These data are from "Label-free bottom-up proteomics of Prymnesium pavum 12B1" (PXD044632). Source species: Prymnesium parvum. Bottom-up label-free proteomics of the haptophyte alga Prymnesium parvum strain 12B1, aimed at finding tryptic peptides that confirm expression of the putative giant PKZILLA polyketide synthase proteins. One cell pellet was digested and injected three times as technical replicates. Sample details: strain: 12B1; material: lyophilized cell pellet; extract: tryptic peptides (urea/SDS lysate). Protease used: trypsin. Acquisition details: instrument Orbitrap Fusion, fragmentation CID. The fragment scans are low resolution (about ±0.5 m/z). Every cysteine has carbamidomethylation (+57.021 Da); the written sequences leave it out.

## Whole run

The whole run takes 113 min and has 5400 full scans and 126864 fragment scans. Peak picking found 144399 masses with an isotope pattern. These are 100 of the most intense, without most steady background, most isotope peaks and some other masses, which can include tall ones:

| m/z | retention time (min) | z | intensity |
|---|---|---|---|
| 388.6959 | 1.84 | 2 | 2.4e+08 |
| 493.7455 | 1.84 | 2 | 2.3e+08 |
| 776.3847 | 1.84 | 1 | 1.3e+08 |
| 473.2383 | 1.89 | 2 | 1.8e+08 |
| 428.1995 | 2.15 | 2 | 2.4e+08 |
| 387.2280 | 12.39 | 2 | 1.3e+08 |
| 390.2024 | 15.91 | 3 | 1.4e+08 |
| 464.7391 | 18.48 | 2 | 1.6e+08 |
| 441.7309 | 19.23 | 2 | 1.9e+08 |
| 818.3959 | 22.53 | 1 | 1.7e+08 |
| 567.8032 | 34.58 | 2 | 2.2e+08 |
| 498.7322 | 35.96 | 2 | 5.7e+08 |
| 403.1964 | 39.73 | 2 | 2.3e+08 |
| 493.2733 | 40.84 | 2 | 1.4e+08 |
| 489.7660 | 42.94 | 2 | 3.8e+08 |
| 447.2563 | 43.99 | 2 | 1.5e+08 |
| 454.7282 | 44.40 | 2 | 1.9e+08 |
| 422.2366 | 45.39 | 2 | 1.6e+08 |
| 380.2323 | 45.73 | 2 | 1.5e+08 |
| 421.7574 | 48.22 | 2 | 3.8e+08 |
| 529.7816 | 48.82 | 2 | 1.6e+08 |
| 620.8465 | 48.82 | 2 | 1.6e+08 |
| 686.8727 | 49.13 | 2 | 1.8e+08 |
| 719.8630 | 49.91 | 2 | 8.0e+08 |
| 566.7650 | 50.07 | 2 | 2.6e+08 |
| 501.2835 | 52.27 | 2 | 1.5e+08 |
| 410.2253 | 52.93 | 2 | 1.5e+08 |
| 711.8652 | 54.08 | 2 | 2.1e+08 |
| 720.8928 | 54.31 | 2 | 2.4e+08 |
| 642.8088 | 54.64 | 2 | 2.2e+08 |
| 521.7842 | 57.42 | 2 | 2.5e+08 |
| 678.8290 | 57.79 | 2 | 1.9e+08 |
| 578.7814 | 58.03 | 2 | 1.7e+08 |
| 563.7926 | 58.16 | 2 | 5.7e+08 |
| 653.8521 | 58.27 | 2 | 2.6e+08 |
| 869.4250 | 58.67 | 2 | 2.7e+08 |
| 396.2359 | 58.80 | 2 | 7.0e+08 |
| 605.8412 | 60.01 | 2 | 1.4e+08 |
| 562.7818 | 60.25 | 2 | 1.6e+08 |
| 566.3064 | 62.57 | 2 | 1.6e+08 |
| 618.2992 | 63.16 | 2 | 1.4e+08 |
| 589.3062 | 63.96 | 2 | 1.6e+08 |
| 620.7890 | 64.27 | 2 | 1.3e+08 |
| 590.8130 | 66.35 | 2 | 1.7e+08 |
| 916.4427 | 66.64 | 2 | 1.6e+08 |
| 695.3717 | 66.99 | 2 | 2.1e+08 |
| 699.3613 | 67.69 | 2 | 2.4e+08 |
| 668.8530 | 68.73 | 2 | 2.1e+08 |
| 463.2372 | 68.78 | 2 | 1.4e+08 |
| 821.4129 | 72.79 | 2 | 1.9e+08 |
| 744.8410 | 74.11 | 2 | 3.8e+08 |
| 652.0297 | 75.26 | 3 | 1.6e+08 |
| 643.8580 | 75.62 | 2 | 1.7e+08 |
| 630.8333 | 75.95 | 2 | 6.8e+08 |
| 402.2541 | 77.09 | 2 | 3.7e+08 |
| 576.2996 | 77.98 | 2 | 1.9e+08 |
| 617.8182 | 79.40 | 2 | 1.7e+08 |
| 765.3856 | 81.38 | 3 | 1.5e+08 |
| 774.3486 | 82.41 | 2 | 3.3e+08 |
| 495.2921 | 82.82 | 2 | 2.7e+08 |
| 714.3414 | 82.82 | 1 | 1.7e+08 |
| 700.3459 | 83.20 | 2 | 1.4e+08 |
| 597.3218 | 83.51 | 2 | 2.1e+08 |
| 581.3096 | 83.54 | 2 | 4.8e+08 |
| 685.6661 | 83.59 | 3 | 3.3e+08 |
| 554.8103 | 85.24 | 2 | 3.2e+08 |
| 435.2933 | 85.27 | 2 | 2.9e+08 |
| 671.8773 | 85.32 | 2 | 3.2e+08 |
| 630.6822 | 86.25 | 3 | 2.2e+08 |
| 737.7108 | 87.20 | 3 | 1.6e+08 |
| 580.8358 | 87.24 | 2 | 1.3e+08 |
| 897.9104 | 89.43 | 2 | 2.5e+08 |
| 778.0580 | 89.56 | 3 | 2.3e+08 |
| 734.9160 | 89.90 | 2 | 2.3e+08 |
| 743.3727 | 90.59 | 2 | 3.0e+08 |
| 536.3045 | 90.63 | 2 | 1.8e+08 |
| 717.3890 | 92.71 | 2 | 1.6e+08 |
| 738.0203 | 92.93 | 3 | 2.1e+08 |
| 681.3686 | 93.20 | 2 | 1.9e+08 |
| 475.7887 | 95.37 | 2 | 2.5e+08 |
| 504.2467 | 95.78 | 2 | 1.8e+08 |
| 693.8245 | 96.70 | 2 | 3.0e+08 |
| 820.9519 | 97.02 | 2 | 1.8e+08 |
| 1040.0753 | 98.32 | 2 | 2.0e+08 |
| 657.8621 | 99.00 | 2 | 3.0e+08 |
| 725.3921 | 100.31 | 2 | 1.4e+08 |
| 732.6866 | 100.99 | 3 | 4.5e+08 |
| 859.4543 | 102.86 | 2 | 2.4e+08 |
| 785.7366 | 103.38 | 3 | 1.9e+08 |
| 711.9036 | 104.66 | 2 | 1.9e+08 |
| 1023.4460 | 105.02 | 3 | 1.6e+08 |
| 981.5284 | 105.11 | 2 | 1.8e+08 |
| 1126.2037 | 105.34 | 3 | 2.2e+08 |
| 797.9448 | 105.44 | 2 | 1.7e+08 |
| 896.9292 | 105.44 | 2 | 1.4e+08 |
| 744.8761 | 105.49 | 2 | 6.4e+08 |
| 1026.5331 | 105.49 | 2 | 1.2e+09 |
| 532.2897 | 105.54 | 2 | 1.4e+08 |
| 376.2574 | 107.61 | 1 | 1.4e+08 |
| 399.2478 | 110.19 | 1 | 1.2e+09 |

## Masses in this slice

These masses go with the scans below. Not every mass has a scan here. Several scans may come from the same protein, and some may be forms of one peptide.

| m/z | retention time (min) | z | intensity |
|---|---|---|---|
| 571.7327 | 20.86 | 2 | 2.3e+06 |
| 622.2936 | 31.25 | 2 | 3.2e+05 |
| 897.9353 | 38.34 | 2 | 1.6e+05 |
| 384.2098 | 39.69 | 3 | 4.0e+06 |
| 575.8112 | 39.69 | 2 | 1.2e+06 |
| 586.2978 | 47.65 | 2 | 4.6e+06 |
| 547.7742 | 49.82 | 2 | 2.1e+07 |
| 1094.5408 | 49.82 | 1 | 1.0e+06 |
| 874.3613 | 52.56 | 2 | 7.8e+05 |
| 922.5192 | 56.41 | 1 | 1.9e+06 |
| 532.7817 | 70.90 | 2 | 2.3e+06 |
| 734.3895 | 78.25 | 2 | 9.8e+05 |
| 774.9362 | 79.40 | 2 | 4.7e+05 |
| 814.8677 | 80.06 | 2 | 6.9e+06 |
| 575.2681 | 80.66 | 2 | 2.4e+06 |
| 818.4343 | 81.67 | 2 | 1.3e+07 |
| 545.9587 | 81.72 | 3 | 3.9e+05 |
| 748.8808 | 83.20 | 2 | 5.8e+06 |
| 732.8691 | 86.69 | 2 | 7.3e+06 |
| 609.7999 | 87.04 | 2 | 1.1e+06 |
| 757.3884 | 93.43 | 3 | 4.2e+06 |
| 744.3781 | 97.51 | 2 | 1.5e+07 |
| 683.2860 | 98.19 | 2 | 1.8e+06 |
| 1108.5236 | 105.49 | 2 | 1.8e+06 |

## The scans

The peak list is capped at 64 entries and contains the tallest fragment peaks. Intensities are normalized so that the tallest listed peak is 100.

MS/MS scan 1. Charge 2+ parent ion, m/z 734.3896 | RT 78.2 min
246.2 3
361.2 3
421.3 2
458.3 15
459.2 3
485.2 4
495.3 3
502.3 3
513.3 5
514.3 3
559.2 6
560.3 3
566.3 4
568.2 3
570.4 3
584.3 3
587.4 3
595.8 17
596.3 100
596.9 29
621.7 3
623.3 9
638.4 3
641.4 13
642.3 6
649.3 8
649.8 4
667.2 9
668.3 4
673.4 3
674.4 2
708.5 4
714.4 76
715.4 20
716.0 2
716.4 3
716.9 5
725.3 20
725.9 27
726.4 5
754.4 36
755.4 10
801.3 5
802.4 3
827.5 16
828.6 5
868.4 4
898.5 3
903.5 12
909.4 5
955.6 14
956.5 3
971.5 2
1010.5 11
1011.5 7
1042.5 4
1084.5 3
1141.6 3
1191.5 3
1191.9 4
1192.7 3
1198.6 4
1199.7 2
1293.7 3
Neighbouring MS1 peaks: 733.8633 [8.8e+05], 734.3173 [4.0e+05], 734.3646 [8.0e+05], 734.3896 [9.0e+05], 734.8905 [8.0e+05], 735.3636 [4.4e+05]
Rank 1: GIVGGEGAIPDEVVR, probability 99%
Source protein: Protein kinase domain-containing protein (AB1Y20_011543, A0AB34IJG1)
Fragment ions:
ion	m/z
b6-H2O	495.3
y4	502.3
b6	513.3
b7	570.4
b8-H2O	623.3
b8	641.4
b8 isotope	642.3
y13++	649.3
y6	714.4
y6 isotope	715.4
parent-H2O++	725.3
b9	754.4
b9 isotope	755.4
y7	827.5
y7 isotope	828.6
y8	898.5
y9	955.6
y9 isotope	956.5
y10	1084.5
y11	1141.6
y12	1198.6
y12 isotope	1199.7
b14	1293.7

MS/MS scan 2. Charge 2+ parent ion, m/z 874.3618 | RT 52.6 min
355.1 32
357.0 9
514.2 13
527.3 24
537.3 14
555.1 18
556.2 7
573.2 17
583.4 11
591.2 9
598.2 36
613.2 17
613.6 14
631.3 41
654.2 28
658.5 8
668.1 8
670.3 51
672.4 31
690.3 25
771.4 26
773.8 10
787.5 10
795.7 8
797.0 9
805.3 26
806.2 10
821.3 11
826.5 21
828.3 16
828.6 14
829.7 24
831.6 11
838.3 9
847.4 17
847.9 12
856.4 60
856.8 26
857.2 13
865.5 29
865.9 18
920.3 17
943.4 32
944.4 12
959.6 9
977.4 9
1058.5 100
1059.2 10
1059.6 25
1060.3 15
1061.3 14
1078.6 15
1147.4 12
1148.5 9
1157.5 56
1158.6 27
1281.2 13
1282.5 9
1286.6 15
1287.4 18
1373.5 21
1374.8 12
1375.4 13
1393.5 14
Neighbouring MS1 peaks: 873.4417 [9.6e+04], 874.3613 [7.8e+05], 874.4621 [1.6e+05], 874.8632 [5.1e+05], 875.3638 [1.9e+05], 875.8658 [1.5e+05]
Rank 1: DGTTSEVDDGTSDLHQA, probability 99%
Source protein: Protein kinase domain-containing protein (AB1Y20_011543, A0AB34IJG1)
Fragment ions:
ion	m/z
y3	355.1
b6-H2O	573.2
b6	591.2
y6	670.3
b7-H2O	672.4
b7	690.3
y7	771.4
b8	805.3
b8 isotope	806.2
y8	828.3
parent-H2O++	865.5
b9	920.3
y9	943.4
y9 isotope	944.4
b10	977.4
y10	1058.5
b11-H2O	1060.3
b12-H2O	1147.4
b12-H2O isotope	1148.5
y11	1157.5
y11 isotope	1158.6
y12	1286.6
y13	1373.5
b14-H2O	1375.4
b14	1393.5

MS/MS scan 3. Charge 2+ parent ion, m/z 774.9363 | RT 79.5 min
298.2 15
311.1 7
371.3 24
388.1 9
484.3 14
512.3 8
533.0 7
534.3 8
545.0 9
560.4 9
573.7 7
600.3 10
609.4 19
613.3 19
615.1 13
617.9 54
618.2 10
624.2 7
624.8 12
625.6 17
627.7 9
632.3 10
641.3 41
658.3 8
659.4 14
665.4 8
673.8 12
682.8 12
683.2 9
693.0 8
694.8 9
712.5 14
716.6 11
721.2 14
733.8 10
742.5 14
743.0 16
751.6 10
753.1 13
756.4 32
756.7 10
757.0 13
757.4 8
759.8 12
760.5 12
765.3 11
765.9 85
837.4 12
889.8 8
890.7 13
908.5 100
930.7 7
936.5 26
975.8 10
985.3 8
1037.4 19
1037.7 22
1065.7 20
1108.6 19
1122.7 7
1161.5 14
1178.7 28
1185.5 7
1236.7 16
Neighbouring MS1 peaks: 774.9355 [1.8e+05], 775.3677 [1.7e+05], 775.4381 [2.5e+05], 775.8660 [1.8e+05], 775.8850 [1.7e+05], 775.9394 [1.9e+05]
Rank 1: LAQQAEPVVELPVR, probability 99%
Source protein: PABC domain-containing protein (AB1Y20_001786, A0AB34K961)
Fragment ions:
ion	m/z
y3	371.3
y4 or a5	484.3
b5	512.3
y5 or a6	613.3
b6-NH3	624.2
b6	641.3
y6	712.5
parent-H2O++	765.9
b8	837.4
y8	908.5
b9	936.5
y9	1037.7
b10	1065.7
y10	1108.6
b11-NH3	1161.5
b11	1178.7
y11	1236.7

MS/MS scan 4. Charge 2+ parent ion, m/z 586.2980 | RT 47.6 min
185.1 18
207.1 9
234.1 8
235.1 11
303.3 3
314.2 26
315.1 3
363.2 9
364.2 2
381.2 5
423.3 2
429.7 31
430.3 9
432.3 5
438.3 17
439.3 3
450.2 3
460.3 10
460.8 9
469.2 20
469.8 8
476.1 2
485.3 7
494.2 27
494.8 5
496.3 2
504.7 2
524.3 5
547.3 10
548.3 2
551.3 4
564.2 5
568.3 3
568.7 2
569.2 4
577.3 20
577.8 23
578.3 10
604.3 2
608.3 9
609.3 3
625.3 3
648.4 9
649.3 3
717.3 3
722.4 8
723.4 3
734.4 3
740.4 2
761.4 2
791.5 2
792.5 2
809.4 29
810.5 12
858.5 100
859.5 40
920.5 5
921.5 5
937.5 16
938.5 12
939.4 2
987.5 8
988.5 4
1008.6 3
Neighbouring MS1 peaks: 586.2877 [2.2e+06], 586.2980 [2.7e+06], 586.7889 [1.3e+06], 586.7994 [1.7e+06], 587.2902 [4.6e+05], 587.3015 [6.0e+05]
Rank 1: ALEPLTDEQR, probability 99%
Source protein: TIR domain-containing protein (AB1Y20_014232, A0AB34IFM4)
Fragment ions:
ion	m/z
b2	185.1
y2	303.3
b3	314.2
y7++	429.7
y3	432.3
y8++	494.2
b5	524.3
y4	547.3
y4 isotope	548.3
parent-H2O++	577.3
b6	625.3
y5	648.4
y5 isotope	649.3
b7-H2O	722.4
b7-H2O isotope	723.4
b7	740.4
y6	761.4
y7	858.5
y7 isotope	859.5
y8	987.5
y8 isotope	988.5

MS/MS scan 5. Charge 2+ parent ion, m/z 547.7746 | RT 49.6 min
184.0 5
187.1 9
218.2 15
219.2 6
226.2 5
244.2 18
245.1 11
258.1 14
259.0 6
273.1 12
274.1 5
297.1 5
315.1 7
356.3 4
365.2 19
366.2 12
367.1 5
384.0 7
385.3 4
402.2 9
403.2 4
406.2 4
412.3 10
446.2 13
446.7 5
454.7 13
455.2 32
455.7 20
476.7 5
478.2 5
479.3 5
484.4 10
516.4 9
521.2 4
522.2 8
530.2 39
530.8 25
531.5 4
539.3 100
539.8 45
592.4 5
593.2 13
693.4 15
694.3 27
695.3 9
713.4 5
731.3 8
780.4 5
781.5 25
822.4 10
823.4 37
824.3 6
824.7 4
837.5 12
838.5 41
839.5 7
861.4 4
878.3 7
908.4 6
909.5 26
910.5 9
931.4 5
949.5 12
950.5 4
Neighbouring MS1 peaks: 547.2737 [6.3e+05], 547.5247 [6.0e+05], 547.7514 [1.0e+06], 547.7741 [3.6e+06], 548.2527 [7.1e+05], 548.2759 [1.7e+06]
Rank 1: ADAGSTNLFAK, probability 99%
Source protein: Protein kinase domain-containing protein (AB1Y20_011543, A0AB34IJG1)
Fragment ions:
ion	m/z
b2	187.1
y2	218.2
b3	258.1
b4-H2O	297.1
b4	315.1
y3	365.2
b5	402.2
y9++	455.2
y4	478.2
y5	592.4
y6	693.4
b8-NH3	713.4
y7	780.4
y8	837.5
y9	908.4
b10-NH3	931.4

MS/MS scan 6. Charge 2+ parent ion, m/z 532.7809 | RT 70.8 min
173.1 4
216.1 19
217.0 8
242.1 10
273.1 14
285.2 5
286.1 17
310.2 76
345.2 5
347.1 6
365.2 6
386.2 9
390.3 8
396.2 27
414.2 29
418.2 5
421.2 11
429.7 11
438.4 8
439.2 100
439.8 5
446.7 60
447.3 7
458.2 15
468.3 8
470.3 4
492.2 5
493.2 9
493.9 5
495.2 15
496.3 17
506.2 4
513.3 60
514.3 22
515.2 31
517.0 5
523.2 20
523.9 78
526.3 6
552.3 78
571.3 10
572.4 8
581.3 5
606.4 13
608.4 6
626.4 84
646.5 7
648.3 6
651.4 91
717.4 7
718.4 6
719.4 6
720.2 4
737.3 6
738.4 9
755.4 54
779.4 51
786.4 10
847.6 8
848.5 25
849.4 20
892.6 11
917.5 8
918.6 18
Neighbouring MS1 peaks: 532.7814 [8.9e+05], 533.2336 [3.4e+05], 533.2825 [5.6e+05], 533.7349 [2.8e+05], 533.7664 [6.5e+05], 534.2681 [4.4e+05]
Rank 1: GDLQVLEYK, probability 99%
Source protein: TIR domain-containing protein (AB1Y20_014232, A0AB34IFM4)
Fragment ions:
ion	m/z
b2	173.1
b3	286.1
y2	310.2
a4	386.2
y6++	390.3
b4-H2O	396.2
b4	414.2
y3-H2O	421.2
y3	439.2
y7++	446.7
b5-H2O or y8-H2O++	495.2
b5-NH3	496.3
b5	513.3
b5 isotope	514.3
parent-H2O++	523.9
y4	552.3
b6-H2O	608.4
b6	626.4
y5	651.4
b7-H2O	737.3
b7-NH3	738.4
b7	755.4
y6	779.4
y7	892.6
b8	918.6

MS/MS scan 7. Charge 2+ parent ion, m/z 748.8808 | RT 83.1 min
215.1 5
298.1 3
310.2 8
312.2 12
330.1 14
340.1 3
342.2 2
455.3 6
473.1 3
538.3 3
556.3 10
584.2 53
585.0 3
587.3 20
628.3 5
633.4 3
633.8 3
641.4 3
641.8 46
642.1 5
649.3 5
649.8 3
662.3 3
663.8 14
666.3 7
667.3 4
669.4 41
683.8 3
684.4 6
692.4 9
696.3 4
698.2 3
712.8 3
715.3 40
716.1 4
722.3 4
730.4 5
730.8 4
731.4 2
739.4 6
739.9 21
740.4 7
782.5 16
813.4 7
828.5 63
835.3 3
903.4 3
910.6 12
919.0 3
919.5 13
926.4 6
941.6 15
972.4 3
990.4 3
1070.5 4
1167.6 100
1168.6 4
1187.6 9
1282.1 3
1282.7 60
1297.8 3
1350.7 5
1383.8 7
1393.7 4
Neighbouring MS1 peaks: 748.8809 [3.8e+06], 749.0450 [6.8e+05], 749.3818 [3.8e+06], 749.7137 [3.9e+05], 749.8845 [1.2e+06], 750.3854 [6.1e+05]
Rank 1: ITDPEIIQNYYK, probability 99%
Source protein: Uncharacterized protein (AB1Y20_005918, A0AB34J1R2)
Fragment ions:
ion	m/z
b2	215.1
y2	310.2
b3-H2O	312.2
b3	330.1
y3-H2O	455.3
b5-H2O	538.3
b5	556.3
y9++	584.2
y4	587.3
a6	641.4
y10++	641.8
b6	669.4
y11++	692.4
y5	715.3
parent-H2O++	739.9
b7	782.5
y6	828.5
b8	910.6
y7	941.6
y9	1167.6
y9 isotope	1168.6
b10	1187.6
y10	1282.7
b11	1350.7
y11	1383.8

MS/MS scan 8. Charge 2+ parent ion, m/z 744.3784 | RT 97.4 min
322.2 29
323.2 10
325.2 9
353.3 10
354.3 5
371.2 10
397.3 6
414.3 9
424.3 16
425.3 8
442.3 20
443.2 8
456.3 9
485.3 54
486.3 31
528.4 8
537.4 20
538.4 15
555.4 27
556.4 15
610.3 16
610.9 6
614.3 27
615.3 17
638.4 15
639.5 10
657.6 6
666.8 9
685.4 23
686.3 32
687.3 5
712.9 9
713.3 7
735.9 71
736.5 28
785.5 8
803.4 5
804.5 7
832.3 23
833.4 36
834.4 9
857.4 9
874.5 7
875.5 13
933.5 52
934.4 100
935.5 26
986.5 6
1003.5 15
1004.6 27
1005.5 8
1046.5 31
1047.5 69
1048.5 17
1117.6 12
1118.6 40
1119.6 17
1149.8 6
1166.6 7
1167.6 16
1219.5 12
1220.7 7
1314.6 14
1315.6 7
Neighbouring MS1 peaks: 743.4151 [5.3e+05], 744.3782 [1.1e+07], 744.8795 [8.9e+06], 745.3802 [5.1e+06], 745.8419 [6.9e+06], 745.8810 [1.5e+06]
Rank 1: none found

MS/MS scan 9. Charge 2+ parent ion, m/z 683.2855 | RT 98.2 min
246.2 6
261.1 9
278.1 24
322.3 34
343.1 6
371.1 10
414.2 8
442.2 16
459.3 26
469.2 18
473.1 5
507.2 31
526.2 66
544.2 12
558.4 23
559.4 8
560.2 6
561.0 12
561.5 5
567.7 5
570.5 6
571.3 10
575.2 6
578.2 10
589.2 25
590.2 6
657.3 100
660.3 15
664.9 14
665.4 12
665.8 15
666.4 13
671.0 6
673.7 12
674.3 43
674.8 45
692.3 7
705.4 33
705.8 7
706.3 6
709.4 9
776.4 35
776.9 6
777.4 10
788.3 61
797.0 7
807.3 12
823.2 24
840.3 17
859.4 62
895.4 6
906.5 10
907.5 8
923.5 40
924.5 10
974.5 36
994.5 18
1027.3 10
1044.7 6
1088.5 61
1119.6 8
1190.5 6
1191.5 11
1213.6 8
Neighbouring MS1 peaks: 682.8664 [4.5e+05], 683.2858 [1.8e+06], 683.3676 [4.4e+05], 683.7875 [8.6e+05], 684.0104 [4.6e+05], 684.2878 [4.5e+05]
Rank 1: YNNDAMMGFFR, probability 99%
Source protein: TIR domain-containing protein (AB1Y20_014232, A0AB34IFM4)
Fragment ions:
ion	m/z
b2-NH3	261.1
b2	278.1
y2	322.3
y3	469.2
b4	507.2
y4	526.2
b5	578.2
y5	657.3
parent-H2O++	674.3
b6-NH3	692.3
b6	709.4
y6	788.3
b7-NH3	823.2
b7	840.3
y7	859.4
y8	974.5
b9-NH3	1027.3
y9	1088.5
b10	1191.5

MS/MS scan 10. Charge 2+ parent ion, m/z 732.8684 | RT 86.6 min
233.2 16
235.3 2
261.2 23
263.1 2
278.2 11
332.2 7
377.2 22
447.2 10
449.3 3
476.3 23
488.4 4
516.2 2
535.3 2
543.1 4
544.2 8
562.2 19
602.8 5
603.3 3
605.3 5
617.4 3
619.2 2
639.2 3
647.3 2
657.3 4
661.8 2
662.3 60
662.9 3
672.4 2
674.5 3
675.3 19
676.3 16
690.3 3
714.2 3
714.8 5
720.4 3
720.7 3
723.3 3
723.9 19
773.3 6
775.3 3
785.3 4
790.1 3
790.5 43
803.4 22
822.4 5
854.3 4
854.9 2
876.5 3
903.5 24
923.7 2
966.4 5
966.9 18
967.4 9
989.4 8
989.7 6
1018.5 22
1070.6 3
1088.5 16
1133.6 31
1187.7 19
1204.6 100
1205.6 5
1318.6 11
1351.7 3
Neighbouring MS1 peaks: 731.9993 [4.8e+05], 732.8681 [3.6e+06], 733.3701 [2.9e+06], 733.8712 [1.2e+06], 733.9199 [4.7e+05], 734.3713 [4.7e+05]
Rank 1: IFADDLQGEVVMK, probability 99%
Source protein: Protein kinase domain-containing protein (AB1Y20_011543, A0AB34IJG1)
Fragment ions:
ion	m/z
a2	233.2
b2	261.2
y2	278.2
b3	332.2
y3	377.2
b4	447.2
y4	476.3
b5-H2O	544.2
b5	562.2
y11++	602.8
y5	605.3
a6	647.3
b6-H2O	657.3
y6	662.3
b6	675.3
parent-H2O++	723.9
y7-NH3	773.3
b7-H2O	785.3
y7	790.5
b7	803.4
y8	903.5
b9	989.4
y9	1018.5
b10-H2O	1070.6
b10	1088.5
y10	1133.6
b11	1187.7
y11	1204.6
y11 isotope	1205.6
b12	1318.6
y12	1351.7

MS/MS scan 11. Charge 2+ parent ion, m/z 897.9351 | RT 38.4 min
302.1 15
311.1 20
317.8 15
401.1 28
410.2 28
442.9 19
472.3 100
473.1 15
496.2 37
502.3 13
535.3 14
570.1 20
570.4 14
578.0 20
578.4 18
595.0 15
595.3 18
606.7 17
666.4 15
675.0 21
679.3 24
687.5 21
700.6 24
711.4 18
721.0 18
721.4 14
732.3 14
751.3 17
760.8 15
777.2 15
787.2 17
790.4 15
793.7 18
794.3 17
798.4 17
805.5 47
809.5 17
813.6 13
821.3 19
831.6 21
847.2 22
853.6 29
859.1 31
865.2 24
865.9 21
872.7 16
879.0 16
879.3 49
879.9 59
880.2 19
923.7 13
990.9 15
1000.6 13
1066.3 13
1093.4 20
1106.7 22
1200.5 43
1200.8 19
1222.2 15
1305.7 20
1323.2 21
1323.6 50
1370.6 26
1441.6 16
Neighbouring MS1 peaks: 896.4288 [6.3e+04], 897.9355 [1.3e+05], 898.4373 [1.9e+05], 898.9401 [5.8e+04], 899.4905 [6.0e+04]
Rank 1: GQPAAAVAQQDASQPAER, probability 99%
Source protein: RRM domain-containing protein (AB1Y20_018091, A0AB34JNN1)
Fragment ions:
ion	m/z
y4	472.3
y4 isotope	473.1
b6	496.2
b7	595.3
b8	666.4
y6	687.5
y14++	721.4
b9	794.3
y16++	805.5
y11	1200.5
b14	1323.6
y13	1370.6
y14	1441.6

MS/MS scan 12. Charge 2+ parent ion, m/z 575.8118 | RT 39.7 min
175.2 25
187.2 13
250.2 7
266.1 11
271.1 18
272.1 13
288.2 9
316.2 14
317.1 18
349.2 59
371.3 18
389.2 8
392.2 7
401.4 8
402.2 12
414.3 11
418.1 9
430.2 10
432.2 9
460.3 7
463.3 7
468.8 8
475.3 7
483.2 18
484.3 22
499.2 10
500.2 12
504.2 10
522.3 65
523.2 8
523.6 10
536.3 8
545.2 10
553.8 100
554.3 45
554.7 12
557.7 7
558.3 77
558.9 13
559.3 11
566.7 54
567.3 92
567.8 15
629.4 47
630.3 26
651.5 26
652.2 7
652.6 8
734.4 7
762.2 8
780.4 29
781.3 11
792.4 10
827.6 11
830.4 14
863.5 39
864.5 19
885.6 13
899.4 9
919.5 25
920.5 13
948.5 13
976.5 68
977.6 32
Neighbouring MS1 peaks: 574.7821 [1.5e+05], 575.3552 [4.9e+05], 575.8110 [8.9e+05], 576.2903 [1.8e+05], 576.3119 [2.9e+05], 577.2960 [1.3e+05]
Rank 1: TLREEYAIR, probability 99%
Source protein: Uncharacterized protein (AB1Y20_005918, A0AB34J1R2)
Fragment ions:
ion	m/z
y1	175.2
a2	187.2
y2	288.2
b3	371.3
y7++	468.8
b4-NH3	483.2
b4	500.2
y4	522.3
y4 isotope	523.2
parent-H2O++	567.3
b5	629.4
y5	651.5
y6	780.4
y6 isotope	781.3
b6	792.4
b7	863.5
b7 isotope	864.5
y7-NH3	919.5
y7-NH3 isotope	920.5
b8	976.5
b8 isotope	977.6

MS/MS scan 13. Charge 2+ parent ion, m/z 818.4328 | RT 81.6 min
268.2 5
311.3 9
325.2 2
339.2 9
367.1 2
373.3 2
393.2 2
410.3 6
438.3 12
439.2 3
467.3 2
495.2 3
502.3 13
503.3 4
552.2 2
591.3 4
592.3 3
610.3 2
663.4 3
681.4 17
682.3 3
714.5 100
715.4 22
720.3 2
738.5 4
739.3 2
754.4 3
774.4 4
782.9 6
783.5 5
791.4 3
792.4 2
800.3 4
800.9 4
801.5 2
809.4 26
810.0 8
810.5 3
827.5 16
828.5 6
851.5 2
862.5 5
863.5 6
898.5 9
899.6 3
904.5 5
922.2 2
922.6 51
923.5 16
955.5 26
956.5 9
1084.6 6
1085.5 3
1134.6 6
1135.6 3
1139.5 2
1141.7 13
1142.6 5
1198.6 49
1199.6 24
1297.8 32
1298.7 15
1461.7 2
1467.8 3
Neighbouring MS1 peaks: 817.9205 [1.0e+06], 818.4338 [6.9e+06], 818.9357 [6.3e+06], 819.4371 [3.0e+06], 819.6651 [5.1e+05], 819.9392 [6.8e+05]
Compared with scan 1, the neutral mass is about 168.09 Da heavier. The peaks in common include that scan's y4, y6, y7, y8, y9, y10, y11 and y12. Shifted by that mass: that scan's b6 to 681.4 (b8 here), b7 to 738.5 (b9 here), b9 to 922.6 (b11 here), b14 to 1461.7 (b16 here).
Rank 1: APGIVGGEGAIPDEVVR, probability 99%
Source protein: Protein kinase domain-containing protein (AB1Y20_011543, A0AB34IJG1)
Fragment ions:
ion	m/z
a4	311.3
b4	339.2
y3	373.3
a5	410.3
b5	438.3
b5 isotope	439.2
b6	495.2
y4	502.3
y4 isotope	503.3
b8-H2O	663.4
b8	681.4
b8 isotope	682.3
y6	714.5
y6 isotope	715.4
b9-H2O	720.3
b9	738.5
y16++	782.9
b10-H2O	791.4
y7	827.5
y7 isotope	828.5
y8	898.5
y8 isotope	899.6
b11-H2O	904.5
b11	922.6
b11 isotope	923.5
y9	955.5
y9 isotope	956.5
y10	1084.6
y10 isotope	1085.5
b13	1134.6
b13 isotope	1135.6
y11	1141.7
y11 isotope	1142.6
y12	1198.6
y12 isotope	1199.6
y13	1297.8
y13 isotope	1298.7
b16	1461.7
y15	1467.8

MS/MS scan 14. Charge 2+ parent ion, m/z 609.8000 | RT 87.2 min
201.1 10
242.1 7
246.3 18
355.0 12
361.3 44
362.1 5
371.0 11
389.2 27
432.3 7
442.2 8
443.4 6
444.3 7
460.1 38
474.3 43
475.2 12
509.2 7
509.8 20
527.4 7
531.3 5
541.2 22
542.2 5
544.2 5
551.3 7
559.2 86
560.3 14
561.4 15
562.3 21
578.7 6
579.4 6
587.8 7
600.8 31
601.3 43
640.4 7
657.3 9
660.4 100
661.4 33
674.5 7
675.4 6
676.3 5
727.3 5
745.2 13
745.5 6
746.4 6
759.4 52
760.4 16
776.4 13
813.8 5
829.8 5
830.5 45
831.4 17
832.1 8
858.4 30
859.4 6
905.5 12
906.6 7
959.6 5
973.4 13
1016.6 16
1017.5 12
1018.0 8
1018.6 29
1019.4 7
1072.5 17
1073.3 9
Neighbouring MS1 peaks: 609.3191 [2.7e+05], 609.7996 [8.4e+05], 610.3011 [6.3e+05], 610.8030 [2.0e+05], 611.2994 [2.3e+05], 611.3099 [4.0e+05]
Rank 1: DSGEAVWLDVK, probability 99%
Source protein: TIR domain-containing protein (AB1Y20_014232, A0AB34IFM4)
Fragment ions:
ion	m/z
b3-H2O	242.1
y2	246.3
y3	361.3
y3 isotope	362.1
b4	389.2
a5	432.3
b5-H2O	442.2
b5	460.1
y4	474.3
y4 isotope	475.2
a6	531.3
b6-H2O	541.2
b6	559.2
b6 isotope	560.3
parent-H2O++	600.8
y5	660.4
y5 isotope	661.4
b7-H2O	727.3
b7	745.2
y6	759.4
y6 isotope	760.4
y7	830.5
y7 isotope	831.4
b8	858.4
b8 isotope	859.4
y8	959.6
b9	973.4
y9	1016.6
y9 isotope	1017.5
b10	1072.5
b10 isotope	1073.3

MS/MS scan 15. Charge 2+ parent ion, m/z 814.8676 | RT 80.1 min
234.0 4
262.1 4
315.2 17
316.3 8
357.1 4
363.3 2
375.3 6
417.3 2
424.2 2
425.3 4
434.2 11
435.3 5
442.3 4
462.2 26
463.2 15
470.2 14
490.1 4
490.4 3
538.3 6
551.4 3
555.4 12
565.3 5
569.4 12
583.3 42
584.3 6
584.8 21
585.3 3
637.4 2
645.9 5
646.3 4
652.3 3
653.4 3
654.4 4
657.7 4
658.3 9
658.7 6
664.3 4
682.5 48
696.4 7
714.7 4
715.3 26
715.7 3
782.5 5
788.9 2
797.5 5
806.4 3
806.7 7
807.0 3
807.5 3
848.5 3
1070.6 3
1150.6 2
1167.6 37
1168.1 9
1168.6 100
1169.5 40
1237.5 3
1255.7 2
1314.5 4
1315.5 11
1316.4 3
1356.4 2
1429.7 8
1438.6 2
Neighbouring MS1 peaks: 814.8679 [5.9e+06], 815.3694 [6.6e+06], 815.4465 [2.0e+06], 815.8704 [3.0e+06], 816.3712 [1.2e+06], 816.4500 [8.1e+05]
Rank 1: SINFPCEENYTVR, probability 99%
Source protein: Uncharacterized protein (AB1Y20_005918, A0AB34J1R2)
Fragment ions:
ion	m/z
b3	315.2
y3	375.3
a4	434.2
b4	462.2
y4	538.3
y5	652.3
y11++	715.3
b7	848.5
y8	1070.6
y9-NH3	1150.6
y9	1167.6
b10-NH3	1237.5
y10	1314.5

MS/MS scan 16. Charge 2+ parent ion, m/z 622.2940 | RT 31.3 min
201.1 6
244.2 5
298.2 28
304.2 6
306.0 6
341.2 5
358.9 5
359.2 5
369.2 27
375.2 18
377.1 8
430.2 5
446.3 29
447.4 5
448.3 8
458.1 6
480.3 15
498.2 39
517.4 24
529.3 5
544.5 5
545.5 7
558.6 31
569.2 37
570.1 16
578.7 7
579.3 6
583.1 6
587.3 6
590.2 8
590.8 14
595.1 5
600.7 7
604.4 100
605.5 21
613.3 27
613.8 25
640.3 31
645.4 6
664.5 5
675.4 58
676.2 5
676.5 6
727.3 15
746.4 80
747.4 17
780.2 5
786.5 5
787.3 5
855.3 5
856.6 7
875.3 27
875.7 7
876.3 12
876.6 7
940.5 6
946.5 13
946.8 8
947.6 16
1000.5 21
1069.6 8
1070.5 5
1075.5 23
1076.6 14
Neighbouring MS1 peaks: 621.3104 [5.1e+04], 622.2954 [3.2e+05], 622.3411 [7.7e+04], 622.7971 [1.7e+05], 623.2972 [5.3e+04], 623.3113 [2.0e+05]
Rank 1: PAEAEAASAAAER, probability 99%
Source protein: Plus3 domain-containing protein (AB1Y20_003539, A0AB34J7F7)
Fragment ions:
ion	m/z
b3	298.2
y2	304.2
a4	341.2
b4	369.2
y3	375.2
y4	446.3
y4 isotope	447.4
b5-H2O	480.3
b5	498.2
y5	517.4
b6	569.2
b6 isotope	570.1
y6-NH3	587.3
y6	604.4
y6 isotope	605.5
parent-H2O++	613.3
b7	640.3
y7	675.4
b8	727.3
y8	746.4
y8 isotope	747.4
y9	875.3
b11	940.5
y10	946.5
b12	1069.6
b12 isotope	1070.5
y11	1075.5
y11 isotope	1076.6

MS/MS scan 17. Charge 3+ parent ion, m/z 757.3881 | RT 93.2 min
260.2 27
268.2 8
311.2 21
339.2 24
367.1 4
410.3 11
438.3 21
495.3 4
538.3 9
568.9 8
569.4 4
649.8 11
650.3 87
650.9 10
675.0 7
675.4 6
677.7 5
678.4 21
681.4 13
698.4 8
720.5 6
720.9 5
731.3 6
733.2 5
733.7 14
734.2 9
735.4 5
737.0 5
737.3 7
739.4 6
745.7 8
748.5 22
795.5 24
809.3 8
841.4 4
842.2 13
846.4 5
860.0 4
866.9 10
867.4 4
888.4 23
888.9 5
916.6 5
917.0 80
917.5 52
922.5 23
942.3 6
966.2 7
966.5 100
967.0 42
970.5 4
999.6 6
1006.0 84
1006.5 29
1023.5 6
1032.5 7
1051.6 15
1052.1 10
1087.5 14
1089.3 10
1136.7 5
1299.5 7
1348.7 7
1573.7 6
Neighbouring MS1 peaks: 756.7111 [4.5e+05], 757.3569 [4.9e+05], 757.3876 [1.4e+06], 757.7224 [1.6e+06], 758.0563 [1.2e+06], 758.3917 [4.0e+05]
Compared with scan 13, the neutral mass is about 634.29 Da heavier. The peaks in common include scan 13's b4, b5, b6, b8 and b11. Shifted by that mass: that scan's y4 to 1136.7 (y9 here), y6 to 1348.7 (y11 here).
Rank 1: APGIVGGEGAIPDEVVRDYDLK, probability 99%
Source protein: Protein kinase domain-containing protein (AB1Y20_011543, A0AB34IJG1)
Fragment ions:
ion	m/z
y2	260.2
a4	311.2
b4	339.2
a5	410.3
b5	438.3
b6	495.3
y4	538.3
y9++	568.9
y11++	675.0
b8	681.4
y21+++	733.7
y14++	795.5
y15++	860.0
b18++	866.9
y16++	888.4
y17++	917.0
b11	922.5
y18++	966.5
b20++	1006.0
y20++	1051.6
y9	1136.7
y11	1348.7

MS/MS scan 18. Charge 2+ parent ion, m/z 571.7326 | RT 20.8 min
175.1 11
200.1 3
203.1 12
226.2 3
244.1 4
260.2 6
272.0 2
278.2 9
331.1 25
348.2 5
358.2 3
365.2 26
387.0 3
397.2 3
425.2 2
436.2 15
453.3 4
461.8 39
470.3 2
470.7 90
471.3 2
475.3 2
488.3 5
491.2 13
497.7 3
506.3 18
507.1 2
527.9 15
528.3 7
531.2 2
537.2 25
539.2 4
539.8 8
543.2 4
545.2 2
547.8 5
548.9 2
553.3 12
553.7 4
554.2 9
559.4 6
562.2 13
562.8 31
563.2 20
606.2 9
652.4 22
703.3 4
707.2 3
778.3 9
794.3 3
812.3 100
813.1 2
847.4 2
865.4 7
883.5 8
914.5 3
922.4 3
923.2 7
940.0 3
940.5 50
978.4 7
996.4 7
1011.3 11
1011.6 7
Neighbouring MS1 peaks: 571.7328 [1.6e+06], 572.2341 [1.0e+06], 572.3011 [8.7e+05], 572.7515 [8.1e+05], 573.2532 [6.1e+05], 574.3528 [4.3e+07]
Rank 1: MAQCDTASMK, probability 99%
Source protein: TIR domain-containing protein (AB1Y20_014232, A0AB34IFM4)
Fragment ions:
ion	m/z
a2	175.1
b2	203.1
y2	278.2
b3	331.1
y3-NH3	348.2
y3	365.2
y4	436.2
y8-H2O++	461.8
y8++	470.7
b4	491.2
y9++	506.3
y5	537.2
parent-H2O++	562.8
b5	606.2
y6	652.4
b6	707.2
b7	778.3
y7-H2O	794.3
y7	812.3
b8-H2O	847.4
b8	865.4
y8-H2O	922.4
y8	940.5
b9-H2O	978.4
b9	996.4
y9	1011.3

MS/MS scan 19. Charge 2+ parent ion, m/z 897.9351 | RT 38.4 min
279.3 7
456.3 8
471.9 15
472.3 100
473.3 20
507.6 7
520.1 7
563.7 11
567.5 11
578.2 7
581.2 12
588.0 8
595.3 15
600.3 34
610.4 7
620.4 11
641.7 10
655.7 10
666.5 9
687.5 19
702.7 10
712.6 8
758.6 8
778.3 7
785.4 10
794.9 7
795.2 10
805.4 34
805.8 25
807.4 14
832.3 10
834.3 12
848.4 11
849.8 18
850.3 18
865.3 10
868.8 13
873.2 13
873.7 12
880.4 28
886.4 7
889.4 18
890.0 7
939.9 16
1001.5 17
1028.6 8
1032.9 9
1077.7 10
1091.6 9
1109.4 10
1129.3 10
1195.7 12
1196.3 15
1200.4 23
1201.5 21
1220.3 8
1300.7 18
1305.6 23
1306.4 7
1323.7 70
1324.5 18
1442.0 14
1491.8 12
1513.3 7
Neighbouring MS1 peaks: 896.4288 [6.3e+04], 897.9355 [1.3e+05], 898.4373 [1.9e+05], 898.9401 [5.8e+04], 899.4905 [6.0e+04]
The same precursor as scan 11 and at about the same time. Shared peaks include scan 11's b7, b8, b14, y4, y6, y11 and y16++.
Rank 1: GQPAAAVAQQDASQPAER, probability 99%
Source protein: RRM domain-containing protein (AB1Y20_018091, A0AB34JNN1)
Fragment ions:
ion	m/z
y4	472.3
y4 isotope	473.3
a7	567.5
b7-NH3	578.2
b7	595.3
y5	600.3
b8	666.5
y6	687.5
y7	758.6
y16++	805.4
y8	873.2
y9	1001.5
b12-NH3	1091.6
y10	1129.3
b13	1195.7
y11	1200.4
y11 isotope	1201.5
b14-H2O	1305.6
b14-H2O isotope	1306.4
b14	1323.7
b14 isotope	1324.5
b16	1491.8

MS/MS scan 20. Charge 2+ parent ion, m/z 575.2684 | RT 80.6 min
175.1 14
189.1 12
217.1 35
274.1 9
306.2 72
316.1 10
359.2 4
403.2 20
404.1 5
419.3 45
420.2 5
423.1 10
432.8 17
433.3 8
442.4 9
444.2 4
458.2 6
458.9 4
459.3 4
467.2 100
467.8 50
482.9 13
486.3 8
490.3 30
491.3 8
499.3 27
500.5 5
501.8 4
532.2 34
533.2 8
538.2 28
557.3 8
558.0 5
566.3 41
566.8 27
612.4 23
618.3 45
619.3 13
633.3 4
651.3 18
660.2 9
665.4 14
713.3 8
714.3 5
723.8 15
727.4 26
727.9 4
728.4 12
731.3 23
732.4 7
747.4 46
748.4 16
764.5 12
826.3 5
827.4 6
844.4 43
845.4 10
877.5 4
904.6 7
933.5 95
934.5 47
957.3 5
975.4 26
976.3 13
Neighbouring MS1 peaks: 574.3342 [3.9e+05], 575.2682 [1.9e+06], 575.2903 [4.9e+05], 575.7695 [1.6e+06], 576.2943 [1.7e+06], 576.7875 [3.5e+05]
Rank 1: SEWEQALMR, probability 99%
Source protein: TIR domain-containing protein (AB1Y20_014232, A0AB34IFM4)
Fragment ions:
ion	m/z
y1	175.1
a2	189.1
b2	217.1
y2	306.2
b3	403.2
b3 isotope	404.1
y3	419.3
y3 isotope	420.2
y7++	467.2
y4	490.3
y4 isotope	491.3
b4	532.2
b4 isotope	533.2
parent-H2O++	566.3
y5	618.3
y5 isotope	619.3
b5	660.2
b6-H2O	713.3
b6	731.3
b6 isotope	732.4
y6	747.4
y6 isotope	748.4
b7-H2O	826.3
b7-NH3	827.4
b7	844.4
b7 isotope	845.4
y7	933.5
y7 isotope	934.5
b8	975.4
b8 isotope	976.3

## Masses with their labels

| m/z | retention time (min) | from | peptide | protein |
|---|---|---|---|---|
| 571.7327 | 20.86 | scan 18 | MAQCDTASMK | TIR domain-containing protein (A0AB34IFM4) |
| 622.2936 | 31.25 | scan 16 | PAEAEAASAAAER | Plus3 domain-containing protein (A0AB34J7F7) |
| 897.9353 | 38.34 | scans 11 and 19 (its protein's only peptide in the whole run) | GQPAAAVAQQDASQPAER | RRM domain-containing protein (A0AB34JNN1) (rests on one peptide) |
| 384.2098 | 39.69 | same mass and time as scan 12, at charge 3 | TLREEYAIR | Uncharacterized protein (A0AB34J1R2) |
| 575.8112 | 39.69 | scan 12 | TLREEYAIR | Uncharacterized protein (A0AB34J1R2) |
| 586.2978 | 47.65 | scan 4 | ALEPLTDEQR | TIR domain-containing protein (A0AB34IFM4) |
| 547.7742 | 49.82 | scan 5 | ADAGSTNLFAK | Protein kinase domain-containing protein (A0AB34IJG1) |
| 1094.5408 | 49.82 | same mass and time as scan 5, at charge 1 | ADAGSTNLFAK | Protein kinase domain-containing protein (A0AB34IJG1) |
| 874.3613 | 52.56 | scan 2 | DGTTSEVDDGTSDLHQA | Protein kinase domain-containing protein (A0AB34IJG1) |
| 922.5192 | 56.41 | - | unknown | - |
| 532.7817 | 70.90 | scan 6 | GDLQVLEYK | TIR domain-containing protein (A0AB34IFM4) |
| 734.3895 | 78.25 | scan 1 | GIVGGEGAIPDEVVR | Protein kinase domain-containing protein (A0AB34IJG1) |
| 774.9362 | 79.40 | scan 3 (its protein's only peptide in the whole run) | LAQQAEPVVELPVR | PABC domain-containing protein (A0AB34K961) (rests on one peptide) |
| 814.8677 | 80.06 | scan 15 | SINFPCEENYTVR | Uncharacterized protein (A0AB34J1R2) |
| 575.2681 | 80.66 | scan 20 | SEWEQALMR | TIR domain-containing protein (A0AB34IFM4) |
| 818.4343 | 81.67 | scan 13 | APGIVGGEGAIPDEVVR | Protein kinase domain-containing protein (A0AB34IJG1) |
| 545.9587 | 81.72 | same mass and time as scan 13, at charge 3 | APGIVGGEGAIPDEVVR | Protein kinase domain-containing protein (A0AB34IJG1) |
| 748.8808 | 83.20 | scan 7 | ITDPEIIQNYYK | Uncharacterized protein (A0AB34J1R2) |
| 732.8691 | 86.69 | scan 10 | IFADDLQGEVVMK | Protein kinase domain-containing protein (A0AB34IJG1) |
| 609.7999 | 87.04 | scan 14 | DSGEAVWLDVK | TIR domain-containing protein (A0AB34IFM4) |
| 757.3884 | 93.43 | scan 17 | APGIVGGEGAIPDEVVRDYDLK | Protein kinase domain-containing protein (A0AB34IJG1) |
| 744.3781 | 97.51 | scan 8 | unknown | - |
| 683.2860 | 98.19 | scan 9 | YNNDAMMGFFR | TIR domain-containing protein (A0AB34IFM4) |
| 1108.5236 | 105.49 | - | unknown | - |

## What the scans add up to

- Scans 1, 2, 5, 10, 13 and 17: 6 peptides of Protein kinase domain-containing protein (AB1Y20_011543, A0AB34IJG1). These scans cover residues 2-23, 167-179, 282-292 and 297-313 of its 440 residues.
- Scans 4, 6, 9, 14, 18 and 20: 6 peptides of TIR domain-containing protein (AB1Y20_014232, A0AB34IFM4). These scans cover residues 4-21, 118-128, 179-188 and 316-336 of its 429 residues.
- Scans 7, 12 and 15: 3 peptides of Uncharacterized protein (AB1Y20_005918, A0AB34J1R2). These scans cover residues 38-50, 179-190 and 197-205 of its 270 residues.